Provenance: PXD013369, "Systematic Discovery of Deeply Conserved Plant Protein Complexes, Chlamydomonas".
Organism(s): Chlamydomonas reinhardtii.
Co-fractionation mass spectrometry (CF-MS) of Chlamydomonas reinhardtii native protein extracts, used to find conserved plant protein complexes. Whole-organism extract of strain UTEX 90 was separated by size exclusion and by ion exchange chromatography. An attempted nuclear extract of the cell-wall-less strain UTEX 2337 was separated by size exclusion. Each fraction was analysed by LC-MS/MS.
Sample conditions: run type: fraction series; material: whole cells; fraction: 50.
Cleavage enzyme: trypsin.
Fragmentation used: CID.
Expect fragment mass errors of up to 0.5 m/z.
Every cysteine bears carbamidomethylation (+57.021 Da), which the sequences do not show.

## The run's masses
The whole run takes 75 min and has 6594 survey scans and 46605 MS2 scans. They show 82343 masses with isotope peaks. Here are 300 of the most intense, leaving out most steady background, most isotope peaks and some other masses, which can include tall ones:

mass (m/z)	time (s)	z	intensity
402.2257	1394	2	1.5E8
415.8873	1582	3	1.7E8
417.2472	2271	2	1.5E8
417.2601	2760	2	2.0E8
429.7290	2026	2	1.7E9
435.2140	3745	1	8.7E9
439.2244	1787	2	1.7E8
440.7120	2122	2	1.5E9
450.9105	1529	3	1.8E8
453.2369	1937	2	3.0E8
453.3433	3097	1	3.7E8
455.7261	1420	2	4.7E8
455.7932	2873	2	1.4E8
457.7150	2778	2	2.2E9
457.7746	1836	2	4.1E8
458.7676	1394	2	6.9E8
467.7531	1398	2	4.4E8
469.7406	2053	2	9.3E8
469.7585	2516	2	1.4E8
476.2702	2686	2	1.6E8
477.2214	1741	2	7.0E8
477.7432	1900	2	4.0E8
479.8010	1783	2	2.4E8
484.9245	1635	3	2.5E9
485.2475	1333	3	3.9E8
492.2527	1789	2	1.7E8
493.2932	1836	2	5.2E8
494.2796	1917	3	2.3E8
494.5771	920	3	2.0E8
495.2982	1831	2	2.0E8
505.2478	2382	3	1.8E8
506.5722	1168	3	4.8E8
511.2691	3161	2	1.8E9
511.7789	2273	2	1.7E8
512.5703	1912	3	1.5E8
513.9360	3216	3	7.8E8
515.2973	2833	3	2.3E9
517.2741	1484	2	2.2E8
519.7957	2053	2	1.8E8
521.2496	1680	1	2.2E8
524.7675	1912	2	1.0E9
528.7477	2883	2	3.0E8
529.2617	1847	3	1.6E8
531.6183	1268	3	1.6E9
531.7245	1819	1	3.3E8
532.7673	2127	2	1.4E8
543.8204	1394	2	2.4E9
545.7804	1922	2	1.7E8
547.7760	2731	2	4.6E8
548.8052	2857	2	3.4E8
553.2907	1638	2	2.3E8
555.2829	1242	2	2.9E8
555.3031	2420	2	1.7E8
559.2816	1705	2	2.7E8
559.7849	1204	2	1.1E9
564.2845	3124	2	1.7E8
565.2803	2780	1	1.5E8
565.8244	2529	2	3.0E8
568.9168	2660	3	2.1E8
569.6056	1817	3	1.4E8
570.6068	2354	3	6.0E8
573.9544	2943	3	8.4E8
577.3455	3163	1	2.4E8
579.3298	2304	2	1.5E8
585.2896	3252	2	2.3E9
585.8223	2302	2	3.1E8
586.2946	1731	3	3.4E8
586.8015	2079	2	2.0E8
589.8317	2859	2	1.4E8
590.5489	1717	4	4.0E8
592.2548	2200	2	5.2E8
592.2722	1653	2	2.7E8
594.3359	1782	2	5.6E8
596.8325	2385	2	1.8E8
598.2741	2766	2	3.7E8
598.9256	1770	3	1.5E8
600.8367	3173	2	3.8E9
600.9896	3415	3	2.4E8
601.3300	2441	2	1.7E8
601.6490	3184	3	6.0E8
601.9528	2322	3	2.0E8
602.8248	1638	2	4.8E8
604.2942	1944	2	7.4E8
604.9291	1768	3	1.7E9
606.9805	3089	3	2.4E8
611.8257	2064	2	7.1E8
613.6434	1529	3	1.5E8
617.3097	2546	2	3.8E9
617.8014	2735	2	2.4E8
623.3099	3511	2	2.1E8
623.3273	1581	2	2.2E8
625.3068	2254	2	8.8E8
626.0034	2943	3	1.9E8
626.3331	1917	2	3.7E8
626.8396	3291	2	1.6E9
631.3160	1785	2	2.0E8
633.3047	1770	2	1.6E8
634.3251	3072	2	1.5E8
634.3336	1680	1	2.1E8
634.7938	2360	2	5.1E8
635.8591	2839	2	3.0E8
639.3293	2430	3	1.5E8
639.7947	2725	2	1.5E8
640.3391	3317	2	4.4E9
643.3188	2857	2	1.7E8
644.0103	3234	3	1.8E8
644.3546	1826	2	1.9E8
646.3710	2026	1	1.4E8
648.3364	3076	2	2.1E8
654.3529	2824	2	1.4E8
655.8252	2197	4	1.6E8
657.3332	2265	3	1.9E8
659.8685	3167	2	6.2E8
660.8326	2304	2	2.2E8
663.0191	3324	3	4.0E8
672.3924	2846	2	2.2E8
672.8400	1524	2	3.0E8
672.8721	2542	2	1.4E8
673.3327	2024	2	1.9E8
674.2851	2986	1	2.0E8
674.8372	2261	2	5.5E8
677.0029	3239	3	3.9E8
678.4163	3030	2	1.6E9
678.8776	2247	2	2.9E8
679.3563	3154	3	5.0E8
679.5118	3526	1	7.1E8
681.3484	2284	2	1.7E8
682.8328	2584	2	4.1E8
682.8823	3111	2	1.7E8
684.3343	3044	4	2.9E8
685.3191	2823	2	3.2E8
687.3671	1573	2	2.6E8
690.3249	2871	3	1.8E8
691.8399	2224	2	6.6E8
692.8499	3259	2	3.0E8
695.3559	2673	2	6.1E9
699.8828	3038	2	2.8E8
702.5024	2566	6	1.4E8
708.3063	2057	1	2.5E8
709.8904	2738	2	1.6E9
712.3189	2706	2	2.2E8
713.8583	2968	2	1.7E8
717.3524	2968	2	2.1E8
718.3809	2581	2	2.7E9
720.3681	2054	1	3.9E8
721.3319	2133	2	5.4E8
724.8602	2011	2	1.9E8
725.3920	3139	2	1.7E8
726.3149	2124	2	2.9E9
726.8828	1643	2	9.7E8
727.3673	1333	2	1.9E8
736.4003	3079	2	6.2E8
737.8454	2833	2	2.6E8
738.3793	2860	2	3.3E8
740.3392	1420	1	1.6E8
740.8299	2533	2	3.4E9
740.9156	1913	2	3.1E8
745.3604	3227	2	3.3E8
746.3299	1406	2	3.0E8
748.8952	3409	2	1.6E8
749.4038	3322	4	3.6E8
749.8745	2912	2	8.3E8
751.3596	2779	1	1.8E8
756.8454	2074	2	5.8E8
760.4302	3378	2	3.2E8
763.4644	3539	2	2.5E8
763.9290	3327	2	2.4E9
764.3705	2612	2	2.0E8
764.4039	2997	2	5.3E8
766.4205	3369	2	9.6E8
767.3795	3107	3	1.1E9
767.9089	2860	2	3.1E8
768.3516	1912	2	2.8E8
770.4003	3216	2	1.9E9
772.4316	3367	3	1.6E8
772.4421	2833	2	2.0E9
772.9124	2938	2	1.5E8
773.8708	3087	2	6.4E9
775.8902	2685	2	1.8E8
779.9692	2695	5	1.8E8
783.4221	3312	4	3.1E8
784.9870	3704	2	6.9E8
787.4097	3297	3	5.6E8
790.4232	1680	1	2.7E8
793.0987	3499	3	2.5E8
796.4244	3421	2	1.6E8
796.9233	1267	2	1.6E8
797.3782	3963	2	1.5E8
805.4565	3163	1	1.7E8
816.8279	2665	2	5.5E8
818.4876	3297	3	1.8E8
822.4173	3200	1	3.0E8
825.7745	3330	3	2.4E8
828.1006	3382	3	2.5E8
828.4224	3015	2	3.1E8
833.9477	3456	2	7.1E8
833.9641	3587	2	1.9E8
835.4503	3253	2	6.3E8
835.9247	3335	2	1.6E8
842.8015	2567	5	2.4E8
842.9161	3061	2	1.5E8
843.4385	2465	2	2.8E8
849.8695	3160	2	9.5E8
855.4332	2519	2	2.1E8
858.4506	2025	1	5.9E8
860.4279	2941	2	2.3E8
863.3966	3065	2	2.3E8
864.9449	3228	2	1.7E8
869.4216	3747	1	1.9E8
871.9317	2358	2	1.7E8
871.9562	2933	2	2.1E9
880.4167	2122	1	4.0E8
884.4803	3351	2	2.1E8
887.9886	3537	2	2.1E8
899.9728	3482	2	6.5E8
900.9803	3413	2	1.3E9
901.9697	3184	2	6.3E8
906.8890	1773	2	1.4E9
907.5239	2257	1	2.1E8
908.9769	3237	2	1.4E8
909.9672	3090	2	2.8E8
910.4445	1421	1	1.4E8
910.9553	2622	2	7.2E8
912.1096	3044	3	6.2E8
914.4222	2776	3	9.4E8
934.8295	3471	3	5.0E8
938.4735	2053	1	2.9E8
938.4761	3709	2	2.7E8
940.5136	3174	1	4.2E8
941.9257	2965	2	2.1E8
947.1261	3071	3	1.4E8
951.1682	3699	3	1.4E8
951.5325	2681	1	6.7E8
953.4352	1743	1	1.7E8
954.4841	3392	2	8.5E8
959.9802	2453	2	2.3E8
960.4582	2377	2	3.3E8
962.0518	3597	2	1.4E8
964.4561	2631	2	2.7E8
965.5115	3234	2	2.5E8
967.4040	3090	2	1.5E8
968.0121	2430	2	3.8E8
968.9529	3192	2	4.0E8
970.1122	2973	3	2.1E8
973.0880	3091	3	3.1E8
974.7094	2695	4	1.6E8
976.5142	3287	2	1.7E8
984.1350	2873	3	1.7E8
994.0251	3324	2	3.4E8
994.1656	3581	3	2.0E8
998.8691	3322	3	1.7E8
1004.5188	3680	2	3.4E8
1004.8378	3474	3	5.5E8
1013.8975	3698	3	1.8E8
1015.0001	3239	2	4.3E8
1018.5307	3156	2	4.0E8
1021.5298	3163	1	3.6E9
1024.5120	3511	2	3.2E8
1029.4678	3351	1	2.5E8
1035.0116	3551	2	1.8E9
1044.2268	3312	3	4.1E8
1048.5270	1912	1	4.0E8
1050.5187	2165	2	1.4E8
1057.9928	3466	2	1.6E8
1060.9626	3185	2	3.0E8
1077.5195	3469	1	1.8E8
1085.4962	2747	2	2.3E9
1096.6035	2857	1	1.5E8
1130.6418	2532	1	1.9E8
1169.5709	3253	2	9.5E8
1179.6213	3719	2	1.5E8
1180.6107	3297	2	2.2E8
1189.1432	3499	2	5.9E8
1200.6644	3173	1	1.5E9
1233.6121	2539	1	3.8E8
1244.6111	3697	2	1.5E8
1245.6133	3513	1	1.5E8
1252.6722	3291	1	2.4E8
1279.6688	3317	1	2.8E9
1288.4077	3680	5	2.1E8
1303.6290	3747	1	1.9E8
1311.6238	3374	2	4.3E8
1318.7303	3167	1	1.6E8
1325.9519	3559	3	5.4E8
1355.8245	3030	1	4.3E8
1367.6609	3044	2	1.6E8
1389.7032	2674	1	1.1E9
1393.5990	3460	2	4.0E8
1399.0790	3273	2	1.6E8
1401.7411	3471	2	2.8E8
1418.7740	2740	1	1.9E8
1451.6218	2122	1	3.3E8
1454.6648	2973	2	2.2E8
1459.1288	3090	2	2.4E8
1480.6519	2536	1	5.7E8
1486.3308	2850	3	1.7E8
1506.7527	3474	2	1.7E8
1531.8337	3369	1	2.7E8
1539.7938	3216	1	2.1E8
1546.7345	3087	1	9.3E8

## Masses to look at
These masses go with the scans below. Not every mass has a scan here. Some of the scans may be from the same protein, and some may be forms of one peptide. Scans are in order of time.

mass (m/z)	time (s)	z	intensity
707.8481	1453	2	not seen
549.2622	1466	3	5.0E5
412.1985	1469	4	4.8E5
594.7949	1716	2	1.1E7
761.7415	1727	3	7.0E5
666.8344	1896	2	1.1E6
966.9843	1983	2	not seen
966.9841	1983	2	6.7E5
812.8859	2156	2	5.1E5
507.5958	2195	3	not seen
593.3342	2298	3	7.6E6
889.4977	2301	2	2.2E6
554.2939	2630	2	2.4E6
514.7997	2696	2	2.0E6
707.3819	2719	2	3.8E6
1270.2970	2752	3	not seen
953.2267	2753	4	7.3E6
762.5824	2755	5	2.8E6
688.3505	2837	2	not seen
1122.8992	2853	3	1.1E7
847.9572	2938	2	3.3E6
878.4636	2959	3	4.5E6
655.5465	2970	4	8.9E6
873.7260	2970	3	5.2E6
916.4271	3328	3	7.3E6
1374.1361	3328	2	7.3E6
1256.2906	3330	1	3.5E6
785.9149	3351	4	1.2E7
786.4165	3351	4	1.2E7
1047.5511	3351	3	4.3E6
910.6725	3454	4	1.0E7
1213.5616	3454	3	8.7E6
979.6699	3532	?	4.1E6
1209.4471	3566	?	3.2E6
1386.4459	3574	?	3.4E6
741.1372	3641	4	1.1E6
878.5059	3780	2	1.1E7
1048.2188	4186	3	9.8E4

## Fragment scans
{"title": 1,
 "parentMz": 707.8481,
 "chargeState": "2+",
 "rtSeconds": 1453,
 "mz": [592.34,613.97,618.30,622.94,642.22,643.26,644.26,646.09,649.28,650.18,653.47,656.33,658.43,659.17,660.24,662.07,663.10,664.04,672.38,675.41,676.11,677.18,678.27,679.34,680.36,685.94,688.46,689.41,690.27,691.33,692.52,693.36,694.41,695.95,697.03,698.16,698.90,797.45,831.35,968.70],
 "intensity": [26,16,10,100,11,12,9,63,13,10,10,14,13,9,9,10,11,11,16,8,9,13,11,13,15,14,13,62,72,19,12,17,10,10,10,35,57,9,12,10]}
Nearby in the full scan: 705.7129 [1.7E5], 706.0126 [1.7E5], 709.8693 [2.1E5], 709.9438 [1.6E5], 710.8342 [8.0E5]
Rank 1: GLPSGTAAAAADEQR - fairly high, 90%
Source protein: Uncharacterized protein (CHLRE_10g462150v5, A0A2K3DBY8)
Fragment matches:
618.30	y5
622.94	y13 2+
689.41	y6
698.90	precursor-H2O 2+
797.45	b10
831.35	y8

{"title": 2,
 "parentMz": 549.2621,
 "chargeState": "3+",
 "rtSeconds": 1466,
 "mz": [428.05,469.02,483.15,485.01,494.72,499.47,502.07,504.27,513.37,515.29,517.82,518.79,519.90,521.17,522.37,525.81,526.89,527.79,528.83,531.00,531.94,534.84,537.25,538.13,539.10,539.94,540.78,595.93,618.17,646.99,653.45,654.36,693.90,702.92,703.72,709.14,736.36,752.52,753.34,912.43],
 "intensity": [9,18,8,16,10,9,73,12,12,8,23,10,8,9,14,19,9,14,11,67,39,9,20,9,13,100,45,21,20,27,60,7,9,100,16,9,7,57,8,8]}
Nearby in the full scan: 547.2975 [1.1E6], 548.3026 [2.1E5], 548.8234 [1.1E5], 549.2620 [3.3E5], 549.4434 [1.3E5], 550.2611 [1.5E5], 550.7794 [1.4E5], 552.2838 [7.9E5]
Rank 1: AAVVDFHSAHYSADR - high, 99%
Source protein: Insulin-degrading enzyme (CHLRE_09g386113v5, A0A2K3DCD4)
Fragment matches:
502.07	y13 3+
522.37	y9 2+
525.81	y14 3+
595.93	y10 2+
653.45	y11 2+
702.92	y12 2+
736.36	b14 2+
752.52	y13 2+

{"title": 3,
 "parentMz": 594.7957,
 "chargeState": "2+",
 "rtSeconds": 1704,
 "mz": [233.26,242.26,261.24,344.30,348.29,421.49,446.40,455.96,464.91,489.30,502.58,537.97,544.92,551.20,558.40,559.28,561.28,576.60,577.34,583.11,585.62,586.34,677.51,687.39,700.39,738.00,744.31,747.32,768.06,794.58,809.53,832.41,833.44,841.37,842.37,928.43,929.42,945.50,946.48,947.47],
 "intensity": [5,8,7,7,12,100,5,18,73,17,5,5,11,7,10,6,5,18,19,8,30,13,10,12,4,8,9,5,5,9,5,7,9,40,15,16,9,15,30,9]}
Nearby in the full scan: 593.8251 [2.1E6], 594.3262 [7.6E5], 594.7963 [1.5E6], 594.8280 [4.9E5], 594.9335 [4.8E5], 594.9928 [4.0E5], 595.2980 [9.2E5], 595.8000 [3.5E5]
Rank 1: FLSPGPTPGCR - high, 99%
Source protein: Uncharacterized protein (CHLRE_03g203569v5, A0A2K3DZN6)
Fragment matches:
233.26	a2
261.24	b2
344.30	y6 2+
348.29	b3
421.49	y8 2+
455.96	y9-H2O 2+
464.91	y9 2+
489.30	y4
585.62	precursor-H2O 2+
687.39	y6
700.39	b7
744.31	y7
841.37	y8
842.37	y8 13C
928.43	y9
929.42	y9 13C

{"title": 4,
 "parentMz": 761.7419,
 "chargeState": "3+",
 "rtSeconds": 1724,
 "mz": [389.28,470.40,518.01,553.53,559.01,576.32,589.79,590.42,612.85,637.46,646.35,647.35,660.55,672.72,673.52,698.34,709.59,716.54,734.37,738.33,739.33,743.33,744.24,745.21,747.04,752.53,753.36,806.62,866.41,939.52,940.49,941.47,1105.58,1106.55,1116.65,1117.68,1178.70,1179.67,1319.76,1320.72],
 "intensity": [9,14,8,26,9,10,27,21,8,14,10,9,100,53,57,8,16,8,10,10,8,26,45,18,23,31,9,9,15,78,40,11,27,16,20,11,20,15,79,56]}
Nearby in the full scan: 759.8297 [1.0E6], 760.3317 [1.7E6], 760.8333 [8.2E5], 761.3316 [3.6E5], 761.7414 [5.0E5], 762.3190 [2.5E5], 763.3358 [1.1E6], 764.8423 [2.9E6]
Rank 1: KGSDAAPAPAPAAPAAPVAPAAAASGK - fairly high, 90%
Source protein: Uncharacterized protein (CHLRE_12g507550v5, A0A2K3D2U2)
Fragment matches:
470.40	y11 2+
518.01	b12 2+
553.53	b13 2+
589.79	y14 2+
637.46	b15 2+
660.55	y16 2+
672.72	b16 2+
698.34	b8
709.59	y17 2+
743.33	y9
806.62	b19 2+
866.41	b10
939.52	y11
940.49	y11 13C
1105.58	b13
1106.55	b13 13C
1178.70	y14
1179.67	y14 13C

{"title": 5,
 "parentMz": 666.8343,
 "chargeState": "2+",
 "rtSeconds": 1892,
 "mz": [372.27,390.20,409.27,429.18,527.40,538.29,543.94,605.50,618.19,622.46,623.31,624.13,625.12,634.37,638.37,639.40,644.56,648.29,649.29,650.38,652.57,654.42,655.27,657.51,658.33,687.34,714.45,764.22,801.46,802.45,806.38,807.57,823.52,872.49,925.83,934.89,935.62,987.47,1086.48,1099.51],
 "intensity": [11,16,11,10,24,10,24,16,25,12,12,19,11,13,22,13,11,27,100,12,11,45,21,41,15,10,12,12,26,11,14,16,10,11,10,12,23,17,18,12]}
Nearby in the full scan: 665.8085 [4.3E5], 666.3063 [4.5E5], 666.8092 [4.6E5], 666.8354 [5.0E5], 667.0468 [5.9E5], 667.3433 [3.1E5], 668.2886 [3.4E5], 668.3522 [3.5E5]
Rank 1: FVVDGQCPPVSK - high, 99%
Source protein: Nucleotide-diphospho-sugar transferase domain-containing protein (CHLRE_13g568200v5, A0A2K3CZH1)
Fragment matches:
527.40	y5
543.94	y10 2+
657.51	precursor-H2O 2+
687.34	y6
806.38	b7
872.49	y8
987.47	y9
1086.48	y10
1099.51	b10

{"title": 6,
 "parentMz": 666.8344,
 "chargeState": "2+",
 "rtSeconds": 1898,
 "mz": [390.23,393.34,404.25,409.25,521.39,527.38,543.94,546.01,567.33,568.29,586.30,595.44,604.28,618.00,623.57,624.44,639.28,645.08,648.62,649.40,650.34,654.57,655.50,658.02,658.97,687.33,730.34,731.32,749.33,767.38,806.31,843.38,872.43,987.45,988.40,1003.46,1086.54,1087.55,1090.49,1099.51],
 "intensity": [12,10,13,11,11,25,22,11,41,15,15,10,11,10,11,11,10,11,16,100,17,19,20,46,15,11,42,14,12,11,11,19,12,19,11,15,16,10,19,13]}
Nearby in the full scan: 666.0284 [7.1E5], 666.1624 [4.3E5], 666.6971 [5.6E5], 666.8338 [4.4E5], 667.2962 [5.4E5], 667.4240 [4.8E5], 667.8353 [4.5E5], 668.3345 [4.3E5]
The same precursor as scan 5 and at about the same time. Recurring here: that scan's b7, b10, y5, y6, y8, y9, y10 and y10 2+.
Rank 1: FVVDGQCPPVSK - high, 99%
Source protein: Nucleotide-diphospho-sugar transferase domain-containing protein (CHLRE_13g568200v5, A0A2K3CZH1)
Fragment matches:
527.38	y5
543.94	y10 2+
658.02	precursor-H2O 2+
687.33	y6
806.31	b7
872.43	y8
987.45	y9
988.40	y9 13C
1086.54	y10
1087.55	y10 13C
1099.51	b10

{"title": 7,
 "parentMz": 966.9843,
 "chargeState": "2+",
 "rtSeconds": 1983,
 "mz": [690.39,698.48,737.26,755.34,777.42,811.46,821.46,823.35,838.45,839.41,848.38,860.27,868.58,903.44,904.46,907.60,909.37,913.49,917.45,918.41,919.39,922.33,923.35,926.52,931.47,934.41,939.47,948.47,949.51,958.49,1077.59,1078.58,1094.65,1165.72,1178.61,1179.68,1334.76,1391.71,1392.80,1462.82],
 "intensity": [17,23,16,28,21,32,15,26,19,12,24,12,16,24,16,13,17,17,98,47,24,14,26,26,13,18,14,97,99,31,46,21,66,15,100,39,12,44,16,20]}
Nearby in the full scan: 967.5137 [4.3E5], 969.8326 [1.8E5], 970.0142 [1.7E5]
Rank 1: VDQQAGGVTGTAASAATAAASK - high, 99%
Source protein: Nucleotide-diphospho-sugar transferase domain-containing protein (CHLRE_13g568200v5, A0A2K3CZH1)
Fragment matches:
690.39	y8
755.34	b8
777.42	y9
838.45	b9-H2O
848.38	y10
913.49	b10
917.45	y21 2+
1077.59	y13
1078.58	y13 13C
1178.61	y14
1179.68	y14 13C
1334.76	y16
1391.71	y17
1392.80	y17 13C
1462.82	y18

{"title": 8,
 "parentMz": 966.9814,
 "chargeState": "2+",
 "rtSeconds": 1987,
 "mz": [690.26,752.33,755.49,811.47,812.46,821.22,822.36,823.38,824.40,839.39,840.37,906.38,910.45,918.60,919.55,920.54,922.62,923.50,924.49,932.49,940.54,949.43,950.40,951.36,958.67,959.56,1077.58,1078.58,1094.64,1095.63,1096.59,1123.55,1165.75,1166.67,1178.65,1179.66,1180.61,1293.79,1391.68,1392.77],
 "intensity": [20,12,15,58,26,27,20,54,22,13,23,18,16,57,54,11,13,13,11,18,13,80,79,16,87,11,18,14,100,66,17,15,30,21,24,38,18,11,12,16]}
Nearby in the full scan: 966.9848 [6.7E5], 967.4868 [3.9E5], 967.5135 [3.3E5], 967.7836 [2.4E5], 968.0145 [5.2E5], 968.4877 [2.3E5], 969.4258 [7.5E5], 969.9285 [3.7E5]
The same precursor as scan 7 and at about the same time. Recurring here: scan 7's b8, y8, y13, y14 and y17.
Rank 1: VDQQAGGVTGTAASAATAAASK - low, 60%; or something unlisted - low, 40%
Source protein: Nucleotide-diphospho-sugar transferase domain-containing protein (CHLRE_13g568200v5, A0A2K3CZH1), if the peptide is right
Fragment matches:
690.26	y8
755.49	b8
839.39	b9-NH3
919.55	y11
920.54	y11 13C
1077.58	y13
1078.58	y13 13C
1178.65	y14
1391.68	y17

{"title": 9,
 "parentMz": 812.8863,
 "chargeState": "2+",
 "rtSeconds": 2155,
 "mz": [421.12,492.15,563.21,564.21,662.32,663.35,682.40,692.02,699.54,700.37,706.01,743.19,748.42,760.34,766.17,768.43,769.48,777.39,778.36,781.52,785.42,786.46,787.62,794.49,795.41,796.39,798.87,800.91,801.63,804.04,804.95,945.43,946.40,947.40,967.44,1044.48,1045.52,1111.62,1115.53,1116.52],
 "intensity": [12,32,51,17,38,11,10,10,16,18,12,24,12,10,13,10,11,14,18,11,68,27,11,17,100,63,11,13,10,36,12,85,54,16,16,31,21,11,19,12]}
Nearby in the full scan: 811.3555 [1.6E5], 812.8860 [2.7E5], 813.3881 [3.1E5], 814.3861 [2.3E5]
Rank 1: EPPDAAVCPDTSPLR - fairly high, 90%
Source protein: Uncharacterized protein (CHLRE_02g095081v5, A0A2K3E1P0)
Fragment matches:
421.12	b4-H2O
492.15	b5-H2O
563.21	b6-H2O
564.21	b6-H2O 13C
662.32	b7-H2O
663.35	b7-H2O 13C
748.42	y14 2+
768.43	y7-NH3
785.42	y7
786.46	y7 13C
804.04	precursor-H2O 2+
945.43	y8
946.40	y8 13C
1044.48	y9
1045.52	y9 13C
1115.53	y10
1116.52	y10 13C

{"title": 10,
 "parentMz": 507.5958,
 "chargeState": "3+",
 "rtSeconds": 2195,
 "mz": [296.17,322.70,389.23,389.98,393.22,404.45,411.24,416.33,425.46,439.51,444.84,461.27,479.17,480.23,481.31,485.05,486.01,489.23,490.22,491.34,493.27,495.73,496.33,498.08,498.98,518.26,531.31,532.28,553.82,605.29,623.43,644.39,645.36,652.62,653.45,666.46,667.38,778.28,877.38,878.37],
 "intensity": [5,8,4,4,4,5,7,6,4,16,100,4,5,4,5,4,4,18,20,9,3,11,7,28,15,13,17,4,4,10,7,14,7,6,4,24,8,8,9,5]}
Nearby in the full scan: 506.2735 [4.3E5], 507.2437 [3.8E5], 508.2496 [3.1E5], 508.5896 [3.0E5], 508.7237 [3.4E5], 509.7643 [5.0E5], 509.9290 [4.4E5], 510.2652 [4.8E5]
Rank 1: VRDDEYVIDIQR - fairly high, 90%
Source protein: non-specific serine/threonine protein kinase (CHLRE_04g211600v5, A0A2K3DU06)
Fragment matches:
322.70	y5 2+
416.33	y3
439.51	b7 2+
444.84	y7-H2O 2+
495.73	b8 2+
518.26	y8 2+
531.31	y4
532.28	y4 13C
644.39	y5
645.36	y5 13C
778.28	b6
877.38	b7
878.37	b7 13C

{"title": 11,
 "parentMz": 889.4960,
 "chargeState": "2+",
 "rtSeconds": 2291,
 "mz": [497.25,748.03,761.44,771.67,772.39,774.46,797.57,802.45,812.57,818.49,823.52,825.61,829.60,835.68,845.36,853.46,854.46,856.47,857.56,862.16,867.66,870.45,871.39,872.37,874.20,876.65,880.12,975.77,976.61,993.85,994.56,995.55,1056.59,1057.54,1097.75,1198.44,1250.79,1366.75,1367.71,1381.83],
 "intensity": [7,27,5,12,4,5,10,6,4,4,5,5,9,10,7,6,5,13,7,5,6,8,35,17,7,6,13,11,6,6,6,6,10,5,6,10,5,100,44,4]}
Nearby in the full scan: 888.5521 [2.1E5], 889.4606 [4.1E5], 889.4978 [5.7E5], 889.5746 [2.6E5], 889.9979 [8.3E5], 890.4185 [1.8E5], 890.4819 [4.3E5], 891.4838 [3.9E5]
Rank 1: ALVKPNVTVGATVMYSK - high, 99%
Source protein: 20 kDa chaperonin, chloroplastic (CHLRE_08g358562v5, A0A2K3DG79)
Fragment matches:
748.03	y14 2+
797.57	y15 2+
823.52	b8
856.47	y8
857.56	y8 13C
1056.59	y10
1057.54	y10 13C
1250.79	b13
1366.75	y13
1367.71	y13 13C
1381.83	b14

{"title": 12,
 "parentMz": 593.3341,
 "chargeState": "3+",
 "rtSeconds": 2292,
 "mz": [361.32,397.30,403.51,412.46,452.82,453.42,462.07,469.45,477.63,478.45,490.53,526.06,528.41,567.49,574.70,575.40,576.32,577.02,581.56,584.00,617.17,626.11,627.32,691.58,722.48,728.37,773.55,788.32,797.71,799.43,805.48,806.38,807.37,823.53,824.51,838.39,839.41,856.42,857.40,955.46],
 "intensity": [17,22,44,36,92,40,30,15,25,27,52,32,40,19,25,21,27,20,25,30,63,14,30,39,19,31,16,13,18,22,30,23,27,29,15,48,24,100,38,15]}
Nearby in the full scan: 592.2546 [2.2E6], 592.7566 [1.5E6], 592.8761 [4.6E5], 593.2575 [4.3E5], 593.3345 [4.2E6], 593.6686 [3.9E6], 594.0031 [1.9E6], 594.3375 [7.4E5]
Same neutral mass as scan 11, in a different charge state and at about the same time. Shared peaks include that scan's b8, y8 and y15 2+.
Rank 1: ALVKPNVTVGATVMYSK - high, 99%
Source protein: 20 kDa chaperonin, chloroplastic (CHLRE_08g358562v5, A0A2K3DG79)
Fragment matches:
397.30	y3
412.46	b8 2+
452.82	b9-H2O 2+
462.07	b9 2+
469.45	y9-H2O 2+
478.45	y9 2+
490.53	b10 2+
526.06	b11 2+
528.41	y4
567.49	b12-H2O 2+
576.32	b12 2+
626.11	b13 2+
627.32	y5
691.58	b14 2+
722.48	b7
728.37	y6
797.71	y15 2+
799.43	y7
805.48	b8-H2O
823.53	b8
824.51	b8 13C
856.42	y8
857.40	y8 13C
955.46	y9

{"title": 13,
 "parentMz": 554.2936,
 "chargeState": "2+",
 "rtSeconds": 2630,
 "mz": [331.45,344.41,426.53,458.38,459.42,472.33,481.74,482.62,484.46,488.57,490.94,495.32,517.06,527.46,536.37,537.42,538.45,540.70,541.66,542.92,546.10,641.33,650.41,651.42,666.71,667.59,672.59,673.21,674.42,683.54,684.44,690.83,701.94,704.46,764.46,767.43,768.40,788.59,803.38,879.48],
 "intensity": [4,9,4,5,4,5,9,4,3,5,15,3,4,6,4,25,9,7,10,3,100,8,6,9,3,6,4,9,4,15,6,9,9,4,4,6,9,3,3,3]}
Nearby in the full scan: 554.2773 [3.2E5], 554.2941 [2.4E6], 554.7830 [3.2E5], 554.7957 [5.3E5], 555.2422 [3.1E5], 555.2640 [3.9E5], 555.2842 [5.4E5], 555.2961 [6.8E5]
Rank 1: GATDINTFLR - low, 60%; or something unlisted - low, 40%
Source protein: Inner-arm dynein f/I1 light chain (MOT7, A0A2K3E783), if the peptide is right
Fragment matches:
458.38	b5
536.37	y4
650.41	y5
673.21	b7
803.38	b8-NH3

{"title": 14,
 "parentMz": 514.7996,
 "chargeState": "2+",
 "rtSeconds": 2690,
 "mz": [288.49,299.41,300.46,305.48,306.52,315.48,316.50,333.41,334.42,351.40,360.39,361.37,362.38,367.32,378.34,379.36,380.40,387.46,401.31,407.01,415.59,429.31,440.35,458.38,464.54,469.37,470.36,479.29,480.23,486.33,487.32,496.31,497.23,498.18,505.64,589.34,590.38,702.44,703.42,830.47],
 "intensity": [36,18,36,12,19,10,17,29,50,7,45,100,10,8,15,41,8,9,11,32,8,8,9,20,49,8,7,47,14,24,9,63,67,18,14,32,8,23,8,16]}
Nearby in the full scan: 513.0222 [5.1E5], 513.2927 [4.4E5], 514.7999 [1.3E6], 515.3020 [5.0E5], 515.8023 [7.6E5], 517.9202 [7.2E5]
Rank 1: TPQLMAVLR - high, 99%
Source protein: Inner-arm dynein f/I1 light chain (MOT7, A0A2K3E783)
Fragment matches:
440.35	b4
458.38	y4
464.54	y8 2+
505.64	precursor-H2O 2+
589.34	y5
590.38	y5 13C
702.44	y6
703.42	y6 13C
830.47	y7

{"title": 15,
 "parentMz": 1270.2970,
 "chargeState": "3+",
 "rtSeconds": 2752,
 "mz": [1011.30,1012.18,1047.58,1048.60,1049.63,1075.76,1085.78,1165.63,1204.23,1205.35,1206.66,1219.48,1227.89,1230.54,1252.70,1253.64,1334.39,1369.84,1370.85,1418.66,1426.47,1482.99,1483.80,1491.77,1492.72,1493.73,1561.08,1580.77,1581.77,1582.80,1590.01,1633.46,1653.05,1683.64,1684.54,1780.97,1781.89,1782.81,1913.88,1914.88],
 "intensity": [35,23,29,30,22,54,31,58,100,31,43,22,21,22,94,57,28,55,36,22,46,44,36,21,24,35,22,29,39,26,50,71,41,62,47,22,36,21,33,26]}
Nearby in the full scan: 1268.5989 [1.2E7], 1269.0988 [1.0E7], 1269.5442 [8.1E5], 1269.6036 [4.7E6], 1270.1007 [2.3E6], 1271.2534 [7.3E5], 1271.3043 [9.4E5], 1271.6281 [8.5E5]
Rank 1: no confident match

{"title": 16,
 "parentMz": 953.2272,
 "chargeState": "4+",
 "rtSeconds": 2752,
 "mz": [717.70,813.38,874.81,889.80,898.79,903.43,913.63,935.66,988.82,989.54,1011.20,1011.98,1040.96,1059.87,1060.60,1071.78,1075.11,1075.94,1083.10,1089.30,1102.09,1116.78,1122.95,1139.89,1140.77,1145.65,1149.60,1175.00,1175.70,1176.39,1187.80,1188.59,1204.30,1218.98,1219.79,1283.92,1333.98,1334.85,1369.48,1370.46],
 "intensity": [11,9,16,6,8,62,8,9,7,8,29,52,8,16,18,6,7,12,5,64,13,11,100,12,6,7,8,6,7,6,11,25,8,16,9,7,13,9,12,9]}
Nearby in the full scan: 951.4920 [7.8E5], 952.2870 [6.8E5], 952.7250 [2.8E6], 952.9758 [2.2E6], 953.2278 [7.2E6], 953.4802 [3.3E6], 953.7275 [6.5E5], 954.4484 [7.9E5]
Rank 1: AEDKTSGGVLLATESAEKPTFGTVVAVGEGREDEETK picked at isotope +2 - fairly high, 90%
Source protein: 20 kDa chaperonin, chloroplastic (CHLRE_08g358562v5, A0A2K3DG79)
Fragment matches:
988.82	y28 3+
1011.20	y19 2+
1059.87	y31 3+
1071.78	b11
1075.11	y20 2+
1139.89	y21 2+
1149.60	y10
1175.00	y22 2+
1187.80	b35 3+
1218.98	y23 2+
1333.98	y25 2+
1369.48	y26 2+

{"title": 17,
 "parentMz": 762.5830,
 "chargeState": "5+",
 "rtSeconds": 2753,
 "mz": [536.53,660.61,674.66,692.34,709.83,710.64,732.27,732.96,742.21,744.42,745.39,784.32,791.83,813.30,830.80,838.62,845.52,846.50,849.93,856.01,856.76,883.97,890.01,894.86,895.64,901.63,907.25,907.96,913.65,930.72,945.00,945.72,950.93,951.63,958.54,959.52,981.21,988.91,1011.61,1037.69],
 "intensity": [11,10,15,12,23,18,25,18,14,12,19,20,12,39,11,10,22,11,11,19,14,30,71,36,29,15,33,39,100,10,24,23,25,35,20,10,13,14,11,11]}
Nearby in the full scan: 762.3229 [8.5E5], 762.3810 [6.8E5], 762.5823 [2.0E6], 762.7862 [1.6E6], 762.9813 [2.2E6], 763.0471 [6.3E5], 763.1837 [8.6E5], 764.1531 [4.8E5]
Rank 1: AEDKTSGGVLLATESAEKPTFGTVVAVGEGREDEETK picked at isotope +1 - fairly high, 85%; or something unlisted - very low, 15%
Source protein: 20 kDa chaperonin, chloroplastic (CHLRE_08g358562v5, A0A2K3DG79)
Fragment matches:
536.53	b11 2+
732.27	y6-H2O
838.62	y16 2+
845.52	b9
846.50	b9 13C
856.01	y24 3+
894.86	b18 2+
958.54	b10
959.52	b10 13C

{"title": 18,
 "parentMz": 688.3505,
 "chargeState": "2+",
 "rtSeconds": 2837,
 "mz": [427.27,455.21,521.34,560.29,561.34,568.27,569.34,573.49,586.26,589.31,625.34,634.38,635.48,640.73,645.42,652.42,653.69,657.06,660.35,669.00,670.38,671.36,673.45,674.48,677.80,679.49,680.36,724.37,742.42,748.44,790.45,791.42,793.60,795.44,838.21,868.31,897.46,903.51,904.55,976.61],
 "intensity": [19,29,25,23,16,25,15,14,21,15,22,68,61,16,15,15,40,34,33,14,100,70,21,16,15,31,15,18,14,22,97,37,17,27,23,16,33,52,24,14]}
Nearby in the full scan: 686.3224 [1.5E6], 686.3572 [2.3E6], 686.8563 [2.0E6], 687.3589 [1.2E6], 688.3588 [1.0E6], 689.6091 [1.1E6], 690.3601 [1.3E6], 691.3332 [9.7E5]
Rank 1: EEDVIGVLSASEK - fairly high, 90%
Source protein: 20 kDa chaperonin, chloroplastic (CHLRE_08g358562v5, A0A2K3DG79)
Fragment matches:
455.21	b4-H2O
521.34	y5
568.27	b5-H2O
586.26	b5
625.34	b6-H2O
634.38	y6
679.49	precursor-H2O 2+
724.37	b7-H2O
742.42	b7
790.45	y8
791.42	y8 13C
903.51	y9
904.55	y9 13C

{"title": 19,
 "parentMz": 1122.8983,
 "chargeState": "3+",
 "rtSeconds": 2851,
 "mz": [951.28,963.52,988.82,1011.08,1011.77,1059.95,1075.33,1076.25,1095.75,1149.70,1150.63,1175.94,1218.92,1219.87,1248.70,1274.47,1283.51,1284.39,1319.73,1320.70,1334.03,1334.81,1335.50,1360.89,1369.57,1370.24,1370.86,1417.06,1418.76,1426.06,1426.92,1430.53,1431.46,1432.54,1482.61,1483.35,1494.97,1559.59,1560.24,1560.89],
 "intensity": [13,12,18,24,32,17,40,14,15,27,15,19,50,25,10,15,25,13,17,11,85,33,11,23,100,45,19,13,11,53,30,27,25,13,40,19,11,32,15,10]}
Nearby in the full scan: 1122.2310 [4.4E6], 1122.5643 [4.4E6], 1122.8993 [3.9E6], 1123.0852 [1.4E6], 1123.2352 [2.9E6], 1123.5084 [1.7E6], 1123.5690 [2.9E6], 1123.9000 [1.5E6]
Rank 1: TSGGVLLATESAEKPTFGTVVAVGEGREDEETK picked at isotope +2 - high, 99%
Source protein: 20 kDa chaperonin, chloroplastic (CHLRE_08g358562v5, A0A2K3DG79)
Fragment matches:
963.52	y8
988.82	y28 3+
1011.08	y19 2+
1075.33	y20 2+
1149.70	y10
1150.63	y10 13C
1218.92	y23 2+
1248.70	y11
1283.51	y24 2+
1319.73	y12
1320.70	y12 13C
1334.03	y25 2+
1369.57	y26 2+
1418.76	y13
1426.06	y27 2+
1430.53	b29 2+
1482.61	y28 2+
1494.97	b30 2+
1559.59	b31 2+
1560.24	y30 2+

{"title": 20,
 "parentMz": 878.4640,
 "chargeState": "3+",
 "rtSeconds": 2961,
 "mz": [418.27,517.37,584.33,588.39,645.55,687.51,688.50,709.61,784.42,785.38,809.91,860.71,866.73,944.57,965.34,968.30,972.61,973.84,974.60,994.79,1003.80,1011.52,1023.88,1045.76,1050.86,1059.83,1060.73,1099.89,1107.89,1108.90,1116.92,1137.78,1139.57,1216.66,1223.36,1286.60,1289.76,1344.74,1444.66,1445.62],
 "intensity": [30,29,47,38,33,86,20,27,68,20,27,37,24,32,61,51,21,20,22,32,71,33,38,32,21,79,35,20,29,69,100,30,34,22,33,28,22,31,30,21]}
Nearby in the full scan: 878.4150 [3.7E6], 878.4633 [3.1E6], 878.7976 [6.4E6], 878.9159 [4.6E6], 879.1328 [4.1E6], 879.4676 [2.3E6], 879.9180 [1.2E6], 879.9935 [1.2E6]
Rank 1: TSGGVLLATESAEKPTFGTVVAVGEGR - high, 99%
Source protein: 20 kDa chaperonin, chloroplastic (CHLRE_08g358562v5, A0A2K3DG79)
Fragment matches:
418.27	y4
517.37	y5
588.39	y6
645.55	y13 2+
687.51	y7
688.50	y7 13C
709.61	y14 2+
809.91	y16 2+ or y25-H2O 3+
944.57	y10
968.30	y19 2+
1003.80	y20 2+
1023.88	b21 2+
1099.89	b23-H2O 2+
1107.89	y22-H2O 2+
1108.90	b23 2+
1116.92	y22 2+
1216.66	b13
1223.36	y25 2+
1289.76	y13
1344.74	b14

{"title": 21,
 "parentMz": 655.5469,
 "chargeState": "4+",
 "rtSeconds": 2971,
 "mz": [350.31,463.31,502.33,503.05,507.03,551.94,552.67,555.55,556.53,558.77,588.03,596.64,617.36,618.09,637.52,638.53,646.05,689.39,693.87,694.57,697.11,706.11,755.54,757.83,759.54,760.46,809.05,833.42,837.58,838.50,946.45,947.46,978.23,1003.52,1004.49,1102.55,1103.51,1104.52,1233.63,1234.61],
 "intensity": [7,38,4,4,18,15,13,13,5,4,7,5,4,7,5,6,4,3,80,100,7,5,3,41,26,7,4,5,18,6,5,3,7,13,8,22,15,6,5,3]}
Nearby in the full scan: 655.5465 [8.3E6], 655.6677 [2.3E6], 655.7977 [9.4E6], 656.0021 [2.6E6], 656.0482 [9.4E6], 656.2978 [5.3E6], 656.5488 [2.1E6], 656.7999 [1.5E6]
Rank 1: YWWEPAIGVMPDGNPCHAHPER - fairly high, 90%
Source protein: Uncharacterized protein (CHLRE_03g203569v5, A0A2K3DZN6)
Fragment matches:
350.31	b2
463.31	y12 3+
507.03	y13 3+
551.94	b9 2+
552.67	y15-H2O 3+
588.03	y10 2+
693.87	y12 2+
757.83	y20 3+
759.54	y13 2+
833.42	b6
837.58	y15 2+
946.45	b7
947.46	b7 13C
978.23	y18 2+
1003.52	y8 or b8
1102.55	b9
1103.51	b9 13C
1233.63	b10
1234.61	b10 13C

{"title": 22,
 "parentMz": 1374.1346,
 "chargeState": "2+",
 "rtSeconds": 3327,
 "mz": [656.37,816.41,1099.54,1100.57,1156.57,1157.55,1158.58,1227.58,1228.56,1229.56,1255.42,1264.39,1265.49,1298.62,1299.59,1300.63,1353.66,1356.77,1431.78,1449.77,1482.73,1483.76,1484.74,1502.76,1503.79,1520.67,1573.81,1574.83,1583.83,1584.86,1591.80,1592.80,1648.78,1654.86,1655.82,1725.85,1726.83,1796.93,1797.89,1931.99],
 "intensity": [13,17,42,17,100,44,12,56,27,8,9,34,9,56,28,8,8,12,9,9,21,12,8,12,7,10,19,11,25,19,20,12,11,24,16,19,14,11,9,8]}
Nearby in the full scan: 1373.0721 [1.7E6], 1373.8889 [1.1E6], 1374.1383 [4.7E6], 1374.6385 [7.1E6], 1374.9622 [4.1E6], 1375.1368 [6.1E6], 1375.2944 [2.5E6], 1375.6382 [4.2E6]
Rank 1: GYPSTWMQAAATLAAAGPGECPQQQR - fairly high, 90%
Source protein: Uncharacterized protein (CHLRE_03g203569v5, A0A2K3DZN6)
Fragment matches:
656.37	y5
816.41	y6
1099.54	y9
1100.57	y9 13C
1156.57	y10
1157.55	y10 13C
1227.58	y11
1228.56	y11 13C
1264.39	y24 2+
1298.62	y12
1299.59	y12 13C
1431.78	b14-H2O
1449.77	b14
1482.73	y14
1483.76	y14 13C
1502.76	b15-H2O
1520.67	b15
1573.81	b16-H2O
1574.83	b16-H2O 13C
1583.83	y15
1584.86	y15 13C
1591.80	b16
1592.80	b16 13C
1648.78	b17
1654.86	y16
1655.82	y16 13C
1725.85	y17
1726.83	y17 13C
1796.93	y18
1797.89	y18 13C
1931.99	b20

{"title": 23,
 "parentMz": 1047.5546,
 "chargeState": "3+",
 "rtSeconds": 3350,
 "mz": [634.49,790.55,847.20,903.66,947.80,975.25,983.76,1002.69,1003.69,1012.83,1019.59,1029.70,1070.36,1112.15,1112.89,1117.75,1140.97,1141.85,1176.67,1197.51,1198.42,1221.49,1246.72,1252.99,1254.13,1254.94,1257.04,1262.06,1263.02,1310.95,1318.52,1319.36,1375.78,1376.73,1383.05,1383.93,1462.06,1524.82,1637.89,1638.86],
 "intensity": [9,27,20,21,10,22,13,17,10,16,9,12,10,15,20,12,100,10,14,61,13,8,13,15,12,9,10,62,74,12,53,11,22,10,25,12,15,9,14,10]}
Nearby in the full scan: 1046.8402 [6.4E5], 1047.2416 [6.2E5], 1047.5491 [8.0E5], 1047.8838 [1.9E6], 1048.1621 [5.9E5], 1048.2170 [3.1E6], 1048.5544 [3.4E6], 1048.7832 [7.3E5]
Against scan 18, this peptide measures about 1764.96 Da heavier. Shared peaks include scan 18's y6, y8 and y9.
Rank 1: FAGTELELGGAEHVLLKEEDVIGVLSASEK - high, 99%
Source protein: 20 kDa chaperonin, chloroplastic (CHLRE_08g358562v5, A0A2K3DG79)
Fragment matches:
634.49	y6
790.55	y8
903.66	y9
983.76	y18 2+
1002.69	y10
1003.69	y10 13C
1012.83	b19 2+
1070.36	b20 2+
1112.15	y21 2+
1117.75	y11
1140.97	y22 2+
1197.51	y23 2+
1246.72	y12
1262.06	y24 2+
1310.95	b25 2+
1318.52	y25 2+
1375.78	y13
1376.73	y13 13C
1383.05	y26 2+
1462.06	y28 2+
1524.82	b15
1637.89	b16
1638.86	b16 13C

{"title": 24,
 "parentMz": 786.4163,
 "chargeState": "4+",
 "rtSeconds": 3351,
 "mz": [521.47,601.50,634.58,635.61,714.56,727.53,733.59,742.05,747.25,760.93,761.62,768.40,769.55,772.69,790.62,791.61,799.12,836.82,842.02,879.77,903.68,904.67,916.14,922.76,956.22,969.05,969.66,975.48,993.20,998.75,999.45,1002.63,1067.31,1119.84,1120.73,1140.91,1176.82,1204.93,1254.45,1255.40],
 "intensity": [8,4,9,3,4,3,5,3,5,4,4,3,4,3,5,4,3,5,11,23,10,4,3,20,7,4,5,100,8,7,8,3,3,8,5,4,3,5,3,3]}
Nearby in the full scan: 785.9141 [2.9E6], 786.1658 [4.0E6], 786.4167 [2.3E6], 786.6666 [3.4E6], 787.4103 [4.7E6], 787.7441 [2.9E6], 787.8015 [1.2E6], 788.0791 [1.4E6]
Rank 1: FAGTELELGGAEHVLLKEEDVIGVLSASEK picked at isotope +2 - fairly high, 90%
Source protein: 20 kDa chaperonin, chloroplastic (CHLRE_08g358562v5, A0A2K3DG79)
Fragment matches:
521.47	y5
601.50	b6-H2O
634.58	y6
635.61	y6 13C
733.59	y7
790.62	y8
903.68	y9
904.67	y9 13C
1119.84	b21 2+
1140.91	y22 2+
1204.93	b23 2+
1254.45	b24 2+

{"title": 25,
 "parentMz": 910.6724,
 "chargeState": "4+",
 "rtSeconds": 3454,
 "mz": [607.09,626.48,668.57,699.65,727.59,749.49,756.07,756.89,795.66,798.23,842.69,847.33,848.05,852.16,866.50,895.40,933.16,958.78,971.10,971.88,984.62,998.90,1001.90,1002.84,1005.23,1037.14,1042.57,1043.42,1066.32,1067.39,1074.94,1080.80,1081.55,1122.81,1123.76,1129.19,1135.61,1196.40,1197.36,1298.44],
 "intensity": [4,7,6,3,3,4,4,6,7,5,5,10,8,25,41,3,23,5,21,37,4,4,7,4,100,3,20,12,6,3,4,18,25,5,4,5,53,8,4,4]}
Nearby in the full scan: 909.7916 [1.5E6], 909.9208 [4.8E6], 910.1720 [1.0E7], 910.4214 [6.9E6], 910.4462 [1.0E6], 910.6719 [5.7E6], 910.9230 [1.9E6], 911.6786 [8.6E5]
Rank 1: AYYDLTDAEGFFLESPHGIPYHEDGITFEFR picked at isotope +3 - fairly high, 90%
Source protein: Uncharacterized protein (CHLRE_03g203569v5, A0A2K3DZN6)
Fragment matches:
626.48	b5
727.59	b6
756.07	y12 2+
971.10	y25 3+
984.62	y8
1001.90	y17 2+
1042.57	b9
1043.42	b9 13C
1066.32	y18 2+
1080.80	y28 3+
1081.55	b10-H2O
1122.81	y19 2+
1196.40	y20 2+
1298.44	y22 2+

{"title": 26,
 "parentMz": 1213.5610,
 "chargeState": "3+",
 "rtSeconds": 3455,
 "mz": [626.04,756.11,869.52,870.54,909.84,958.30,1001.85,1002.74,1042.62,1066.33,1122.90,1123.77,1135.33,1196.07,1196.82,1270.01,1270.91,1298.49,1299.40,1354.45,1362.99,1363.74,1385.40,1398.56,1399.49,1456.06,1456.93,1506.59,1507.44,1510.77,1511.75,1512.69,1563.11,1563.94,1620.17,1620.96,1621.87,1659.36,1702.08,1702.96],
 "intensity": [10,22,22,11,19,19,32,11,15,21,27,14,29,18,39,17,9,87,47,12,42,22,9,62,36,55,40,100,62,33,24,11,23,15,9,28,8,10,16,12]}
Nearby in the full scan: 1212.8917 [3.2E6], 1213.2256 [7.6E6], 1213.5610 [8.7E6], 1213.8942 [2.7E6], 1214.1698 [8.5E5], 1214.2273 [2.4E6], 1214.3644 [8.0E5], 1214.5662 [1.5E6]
Rank 1: AYYDLTDAEGFFLESPHGIPYHEDGITFEFR picked at isotope +2 - high, 99%
Source protein: Uncharacterized protein (CHLRE_03g203569v5, A0A2K3DZN6)
Fragment matches:
756.11	y12 2+
869.52	y7
870.54	y7 13C
909.84	y15 2+
958.30	y16 2+
1001.85	y17 2+
1042.62	b9
1066.33	y18 2+
1122.90	y19 2+
1135.33	y29 3+
1196.07	y20 2+
1270.01	y21 2+
1298.49	y22 2+
1362.99	y23 2+
1398.56	y24 2+
1456.06	y25 2+
1506.59	y26 2+ or b13
1510.77	y12
1511.75	y12 13C
1563.11	y27 2+
1620.17	y28 2+
1702.08	y29 2+

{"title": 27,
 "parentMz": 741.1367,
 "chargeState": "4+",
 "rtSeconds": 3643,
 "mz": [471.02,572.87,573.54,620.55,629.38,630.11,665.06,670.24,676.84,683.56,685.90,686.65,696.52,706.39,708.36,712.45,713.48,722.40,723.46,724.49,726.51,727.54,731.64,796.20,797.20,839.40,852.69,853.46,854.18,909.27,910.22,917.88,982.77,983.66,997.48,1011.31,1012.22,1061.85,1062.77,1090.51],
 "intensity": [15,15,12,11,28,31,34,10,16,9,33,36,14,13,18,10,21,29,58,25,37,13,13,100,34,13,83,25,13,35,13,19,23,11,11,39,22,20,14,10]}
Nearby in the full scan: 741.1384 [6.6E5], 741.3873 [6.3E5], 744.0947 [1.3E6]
Rank 1: HSSVEGEITGFLLVYPLCYIHVIEGK picked at isotope +1 - fairly high, 90%
Source protein: Inner-arm dynein f/I1 light chain (MOT7, A0A2K3E783)
Fragment matches:
471.02	b9 2+
572.87	b11 2+
629.38	b12 2+
665.06	y11 2+
676.84	b13-H2O 2+
685.90	b13 2+
708.36	b7-H2O or y18 3+
726.51	b14-H2O 2+ or b7
796.20	y13 2+
839.40	b8
852.69	y14 2+
909.27	y15 2+
982.77	y16 2+
997.48	b10
1011.31	y17 2+
1061.85	y18 2+

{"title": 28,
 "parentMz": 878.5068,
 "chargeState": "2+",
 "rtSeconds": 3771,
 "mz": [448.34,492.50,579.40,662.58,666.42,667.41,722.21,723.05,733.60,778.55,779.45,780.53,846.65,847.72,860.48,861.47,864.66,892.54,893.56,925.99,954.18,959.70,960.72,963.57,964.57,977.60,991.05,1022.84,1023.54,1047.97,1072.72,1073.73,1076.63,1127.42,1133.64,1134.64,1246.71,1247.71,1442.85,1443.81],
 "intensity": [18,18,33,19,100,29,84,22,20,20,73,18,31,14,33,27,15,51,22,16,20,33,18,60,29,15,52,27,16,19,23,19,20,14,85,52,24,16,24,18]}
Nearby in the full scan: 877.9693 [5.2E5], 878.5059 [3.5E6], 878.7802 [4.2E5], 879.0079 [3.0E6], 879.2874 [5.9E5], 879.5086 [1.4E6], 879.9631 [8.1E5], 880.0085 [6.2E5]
Rank 1: LSLPVLGLALLSMSEGR - high, 99%
Source protein: Uncharacterized protein (CHLRE_03g203569v5, A0A2K3DZN6)
Fragment matches:
448.34	y4
492.50	b5-H2O
579.40	y5
662.58	b7-H2O
666.42	y6
667.41	y6 13C
722.21	y14 2+
778.55	y15 2+
779.45	y7
780.53	y7 13C
846.65	b9-H2O
847.72	b9-H2O 13C
864.66	b9
892.54	y8
893.56	y8 13C
959.70	b10-H2O
960.72	b10-H2O 13C
963.57	y9
964.57	y9 13C
977.60	b10
1072.72	b11-H2O
1073.73	b11-H2O 13C
1076.63	y10
1133.64	y11
1134.64	y11 13C
1246.71	y12
1247.71	y12 13C
1442.85	y14
1443.81	y14 13C

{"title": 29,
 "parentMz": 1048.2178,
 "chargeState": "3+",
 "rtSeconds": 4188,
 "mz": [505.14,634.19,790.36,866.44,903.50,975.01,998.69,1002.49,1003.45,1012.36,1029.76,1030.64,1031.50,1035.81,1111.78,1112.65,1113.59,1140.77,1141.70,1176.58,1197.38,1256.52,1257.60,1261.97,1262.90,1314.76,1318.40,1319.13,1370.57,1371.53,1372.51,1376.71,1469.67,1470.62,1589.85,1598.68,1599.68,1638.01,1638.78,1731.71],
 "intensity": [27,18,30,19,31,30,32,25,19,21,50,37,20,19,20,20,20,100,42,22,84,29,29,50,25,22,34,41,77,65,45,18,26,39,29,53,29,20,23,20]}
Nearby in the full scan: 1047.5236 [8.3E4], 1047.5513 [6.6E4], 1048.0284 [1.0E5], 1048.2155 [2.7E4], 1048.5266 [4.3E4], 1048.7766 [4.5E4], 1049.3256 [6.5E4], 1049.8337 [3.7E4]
Rank 1: FAGTELELGGAEHVLLKEEDVIGVLSASEK picked at isotope +2 - fairly high, 90%
Source protein: 20 kDa chaperonin, chloroplastic (CHLRE_08g358562v5, A0A2K3DG79)
Fragment matches:
634.19	y6
790.36	y8
903.50	y9
998.69	y29 3+
1002.49	y10
1003.45	y10 13C
1012.36	b19 2+
1140.77	y22 2+
1176.58	b22 2+
1197.38	y23 2+
1261.97	y24 2+
1318.40	y25 2+
1638.01	b16

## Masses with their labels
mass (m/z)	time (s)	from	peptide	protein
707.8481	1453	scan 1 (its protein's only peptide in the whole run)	GLPSGTAAAAADEQR	Uncharacterized protein (A0A2K3DBY8) (rests on one peptide)
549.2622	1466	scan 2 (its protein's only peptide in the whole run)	AAVVDFHSAHYSADR	Insulin-degrading enzyme (A0A2K3DCD4) (rests on one peptide)
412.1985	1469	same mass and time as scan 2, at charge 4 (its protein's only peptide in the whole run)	AAVVDFHSAHYSADR	Insulin-degrading enzyme (A0A2K3DCD4) (rests on one peptide)
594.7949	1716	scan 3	FLSPGPTPGCR	Uncharacterized protein (A0A2K3DZN6)
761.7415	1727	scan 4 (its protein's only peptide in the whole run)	KGSDAAPAPAPAAPAAPVAPAAAASGK	Uncharacterized protein (A0A2K3D2U2) (rests on one peptide)
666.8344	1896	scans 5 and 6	FVVDGQCPPVSK	Nucleotide-diphospho-sugar transferase domain-containing protein (A0A2K3CZH1)
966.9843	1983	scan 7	VDQQAGGVTGTAASAATAAASK	Nucleotide-diphospho-sugar transferase domain-containing protein (A0A2K3CZH1)
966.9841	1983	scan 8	VDQQAGGVTGTAASAATAAASK (uncertain)	Nucleotide-diphospho-sugar transferase domain-containing protein (A0A2K3CZH1), if the peptide is right
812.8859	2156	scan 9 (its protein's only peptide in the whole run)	EPPDAAVCPDTSPLR	Uncharacterized protein (A0A2K3E1P0) (rests on one peptide)
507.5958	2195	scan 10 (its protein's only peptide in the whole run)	VRDDEYVIDIQR	non-specific serine/threonine protein kinase (A0A2K3DU06) (rests on one peptide)
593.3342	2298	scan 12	ALVKPNVTVGATVMYSK	20 kDa chaperonin, chloroplastic (A0A2K3DG79)
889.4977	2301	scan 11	ALVKPNVTVGATVMYSK	20 kDa chaperonin, chloroplastic (A0A2K3DG79)
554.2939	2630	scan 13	GATDINTFLR (uncertain)	MOT7, if the peptide is right
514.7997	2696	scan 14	TPQLMAVLR	MOT7
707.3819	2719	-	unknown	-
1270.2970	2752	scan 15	unknown	-
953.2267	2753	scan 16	AEDKTSGGVLLATESAEKPTFGTVVAVGEGREDEETK picked at isotope +2	20 kDa chaperonin, chloroplastic (A0A2K3DG79)
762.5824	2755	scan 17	AEDKTSGGVLLATESAEKPTFGTVVAVGEGREDEETK picked at isotope +1	20 kDa chaperonin, chloroplastic (A0A2K3DG79)
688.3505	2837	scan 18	EEDVIGVLSASEK	20 kDa chaperonin, chloroplastic (A0A2K3DG79)
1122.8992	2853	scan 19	TSGGVLLATESAEKPTFGTVVAVGEGREDEETK picked at isotope +2	20 kDa chaperonin, chloroplastic (A0A2K3DG79)
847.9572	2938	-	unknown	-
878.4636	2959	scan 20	TSGGVLLATESAEKPTFGTVVAVGEGR	20 kDa chaperonin, chloroplastic (A0A2K3DG79)
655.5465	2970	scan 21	YWWEPAIGVMPDGNPCHAHPER	Uncharacterized protein (A0A2K3DZN6)
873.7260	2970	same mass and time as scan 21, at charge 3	YWWEPAIGVMPDGNPCHAHPER	Uncharacterized protein (A0A2K3DZN6)
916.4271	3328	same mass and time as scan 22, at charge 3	GYPSTWMQAAATLAAAGPGECPQQQR	Uncharacterized protein (A0A2K3DZN6)
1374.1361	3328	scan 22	GYPSTWMQAAATLAAAGPGECPQQQR	Uncharacterized protein (A0A2K3DZN6)
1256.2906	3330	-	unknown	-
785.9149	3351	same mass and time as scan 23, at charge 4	FAGTELELGGAEHVLLKEEDVIGVLSASEK	20 kDa chaperonin, chloroplastic (A0A2K3DG79)
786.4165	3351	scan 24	FAGTELELGGAEHVLLKEEDVIGVLSASEK picked at isotope +2	20 kDa chaperonin, chloroplastic (A0A2K3DG79)
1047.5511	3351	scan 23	FAGTELELGGAEHVLLKEEDVIGVLSASEK	20 kDa chaperonin, chloroplastic (A0A2K3DG79)
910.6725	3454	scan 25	AYYDLTDAEGFFLESPHGIPYHEDGITFEFR picked at isotope +3	Uncharacterized protein (A0A2K3DZN6)
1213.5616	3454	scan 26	AYYDLTDAEGFFLESPHGIPYHEDGITFEFR picked at isotope +2	Uncharacterized protein (A0A2K3DZN6)
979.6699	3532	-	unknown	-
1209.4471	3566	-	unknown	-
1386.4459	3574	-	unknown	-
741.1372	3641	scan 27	HSSVEGEITGFLLVYPLCYIHVIEGK picked at isotope +1	MOT7
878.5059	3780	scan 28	LSLPVLGLALLSMSEGR	Uncharacterized protein (A0A2K3DZN6)
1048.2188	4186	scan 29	FAGTELELGGAEHVLLKEEDVIGVLSASEK picked at isotope +2	20 kDa chaperonin, chloroplastic (A0A2K3DG79)

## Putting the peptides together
- Scans 3, 21, 22, 25, 26 and 28: 5 peptides of Uncharacterized protein (CHLRE_03g203569v5, A0A2K3DZN6). These scans cover residues 33-85, 106-133 and 174-199 of its 298 residues.
- Scans 5, 6 and 7: 2 peptides of Nucleotide-diphospho-sugar transferase domain-containing protein (CHLRE_13g568200v5, A0A2K3CZH1). These scans cover residues 156-177 and 245-256 of its 831 residues. Scan 8 may belong here too.
- Scans 11, 12, 16, 17, 18, 19, 20, 23, 24 and 29: 6 peptides of 20 kDa chaperonin, chloroplastic (CHLRE_08g358562v5, A0A2K3DG79). These scans cover residues 90-119 and 137-190 of its 216 residues.
- Scans 14 and 27: 2 peptides of Inner-arm dynein f/I1 light chain (MOT7, A0A2K3E783). These scans cover residues 64-98 of its 238 residues. Scan 13 may belong here too.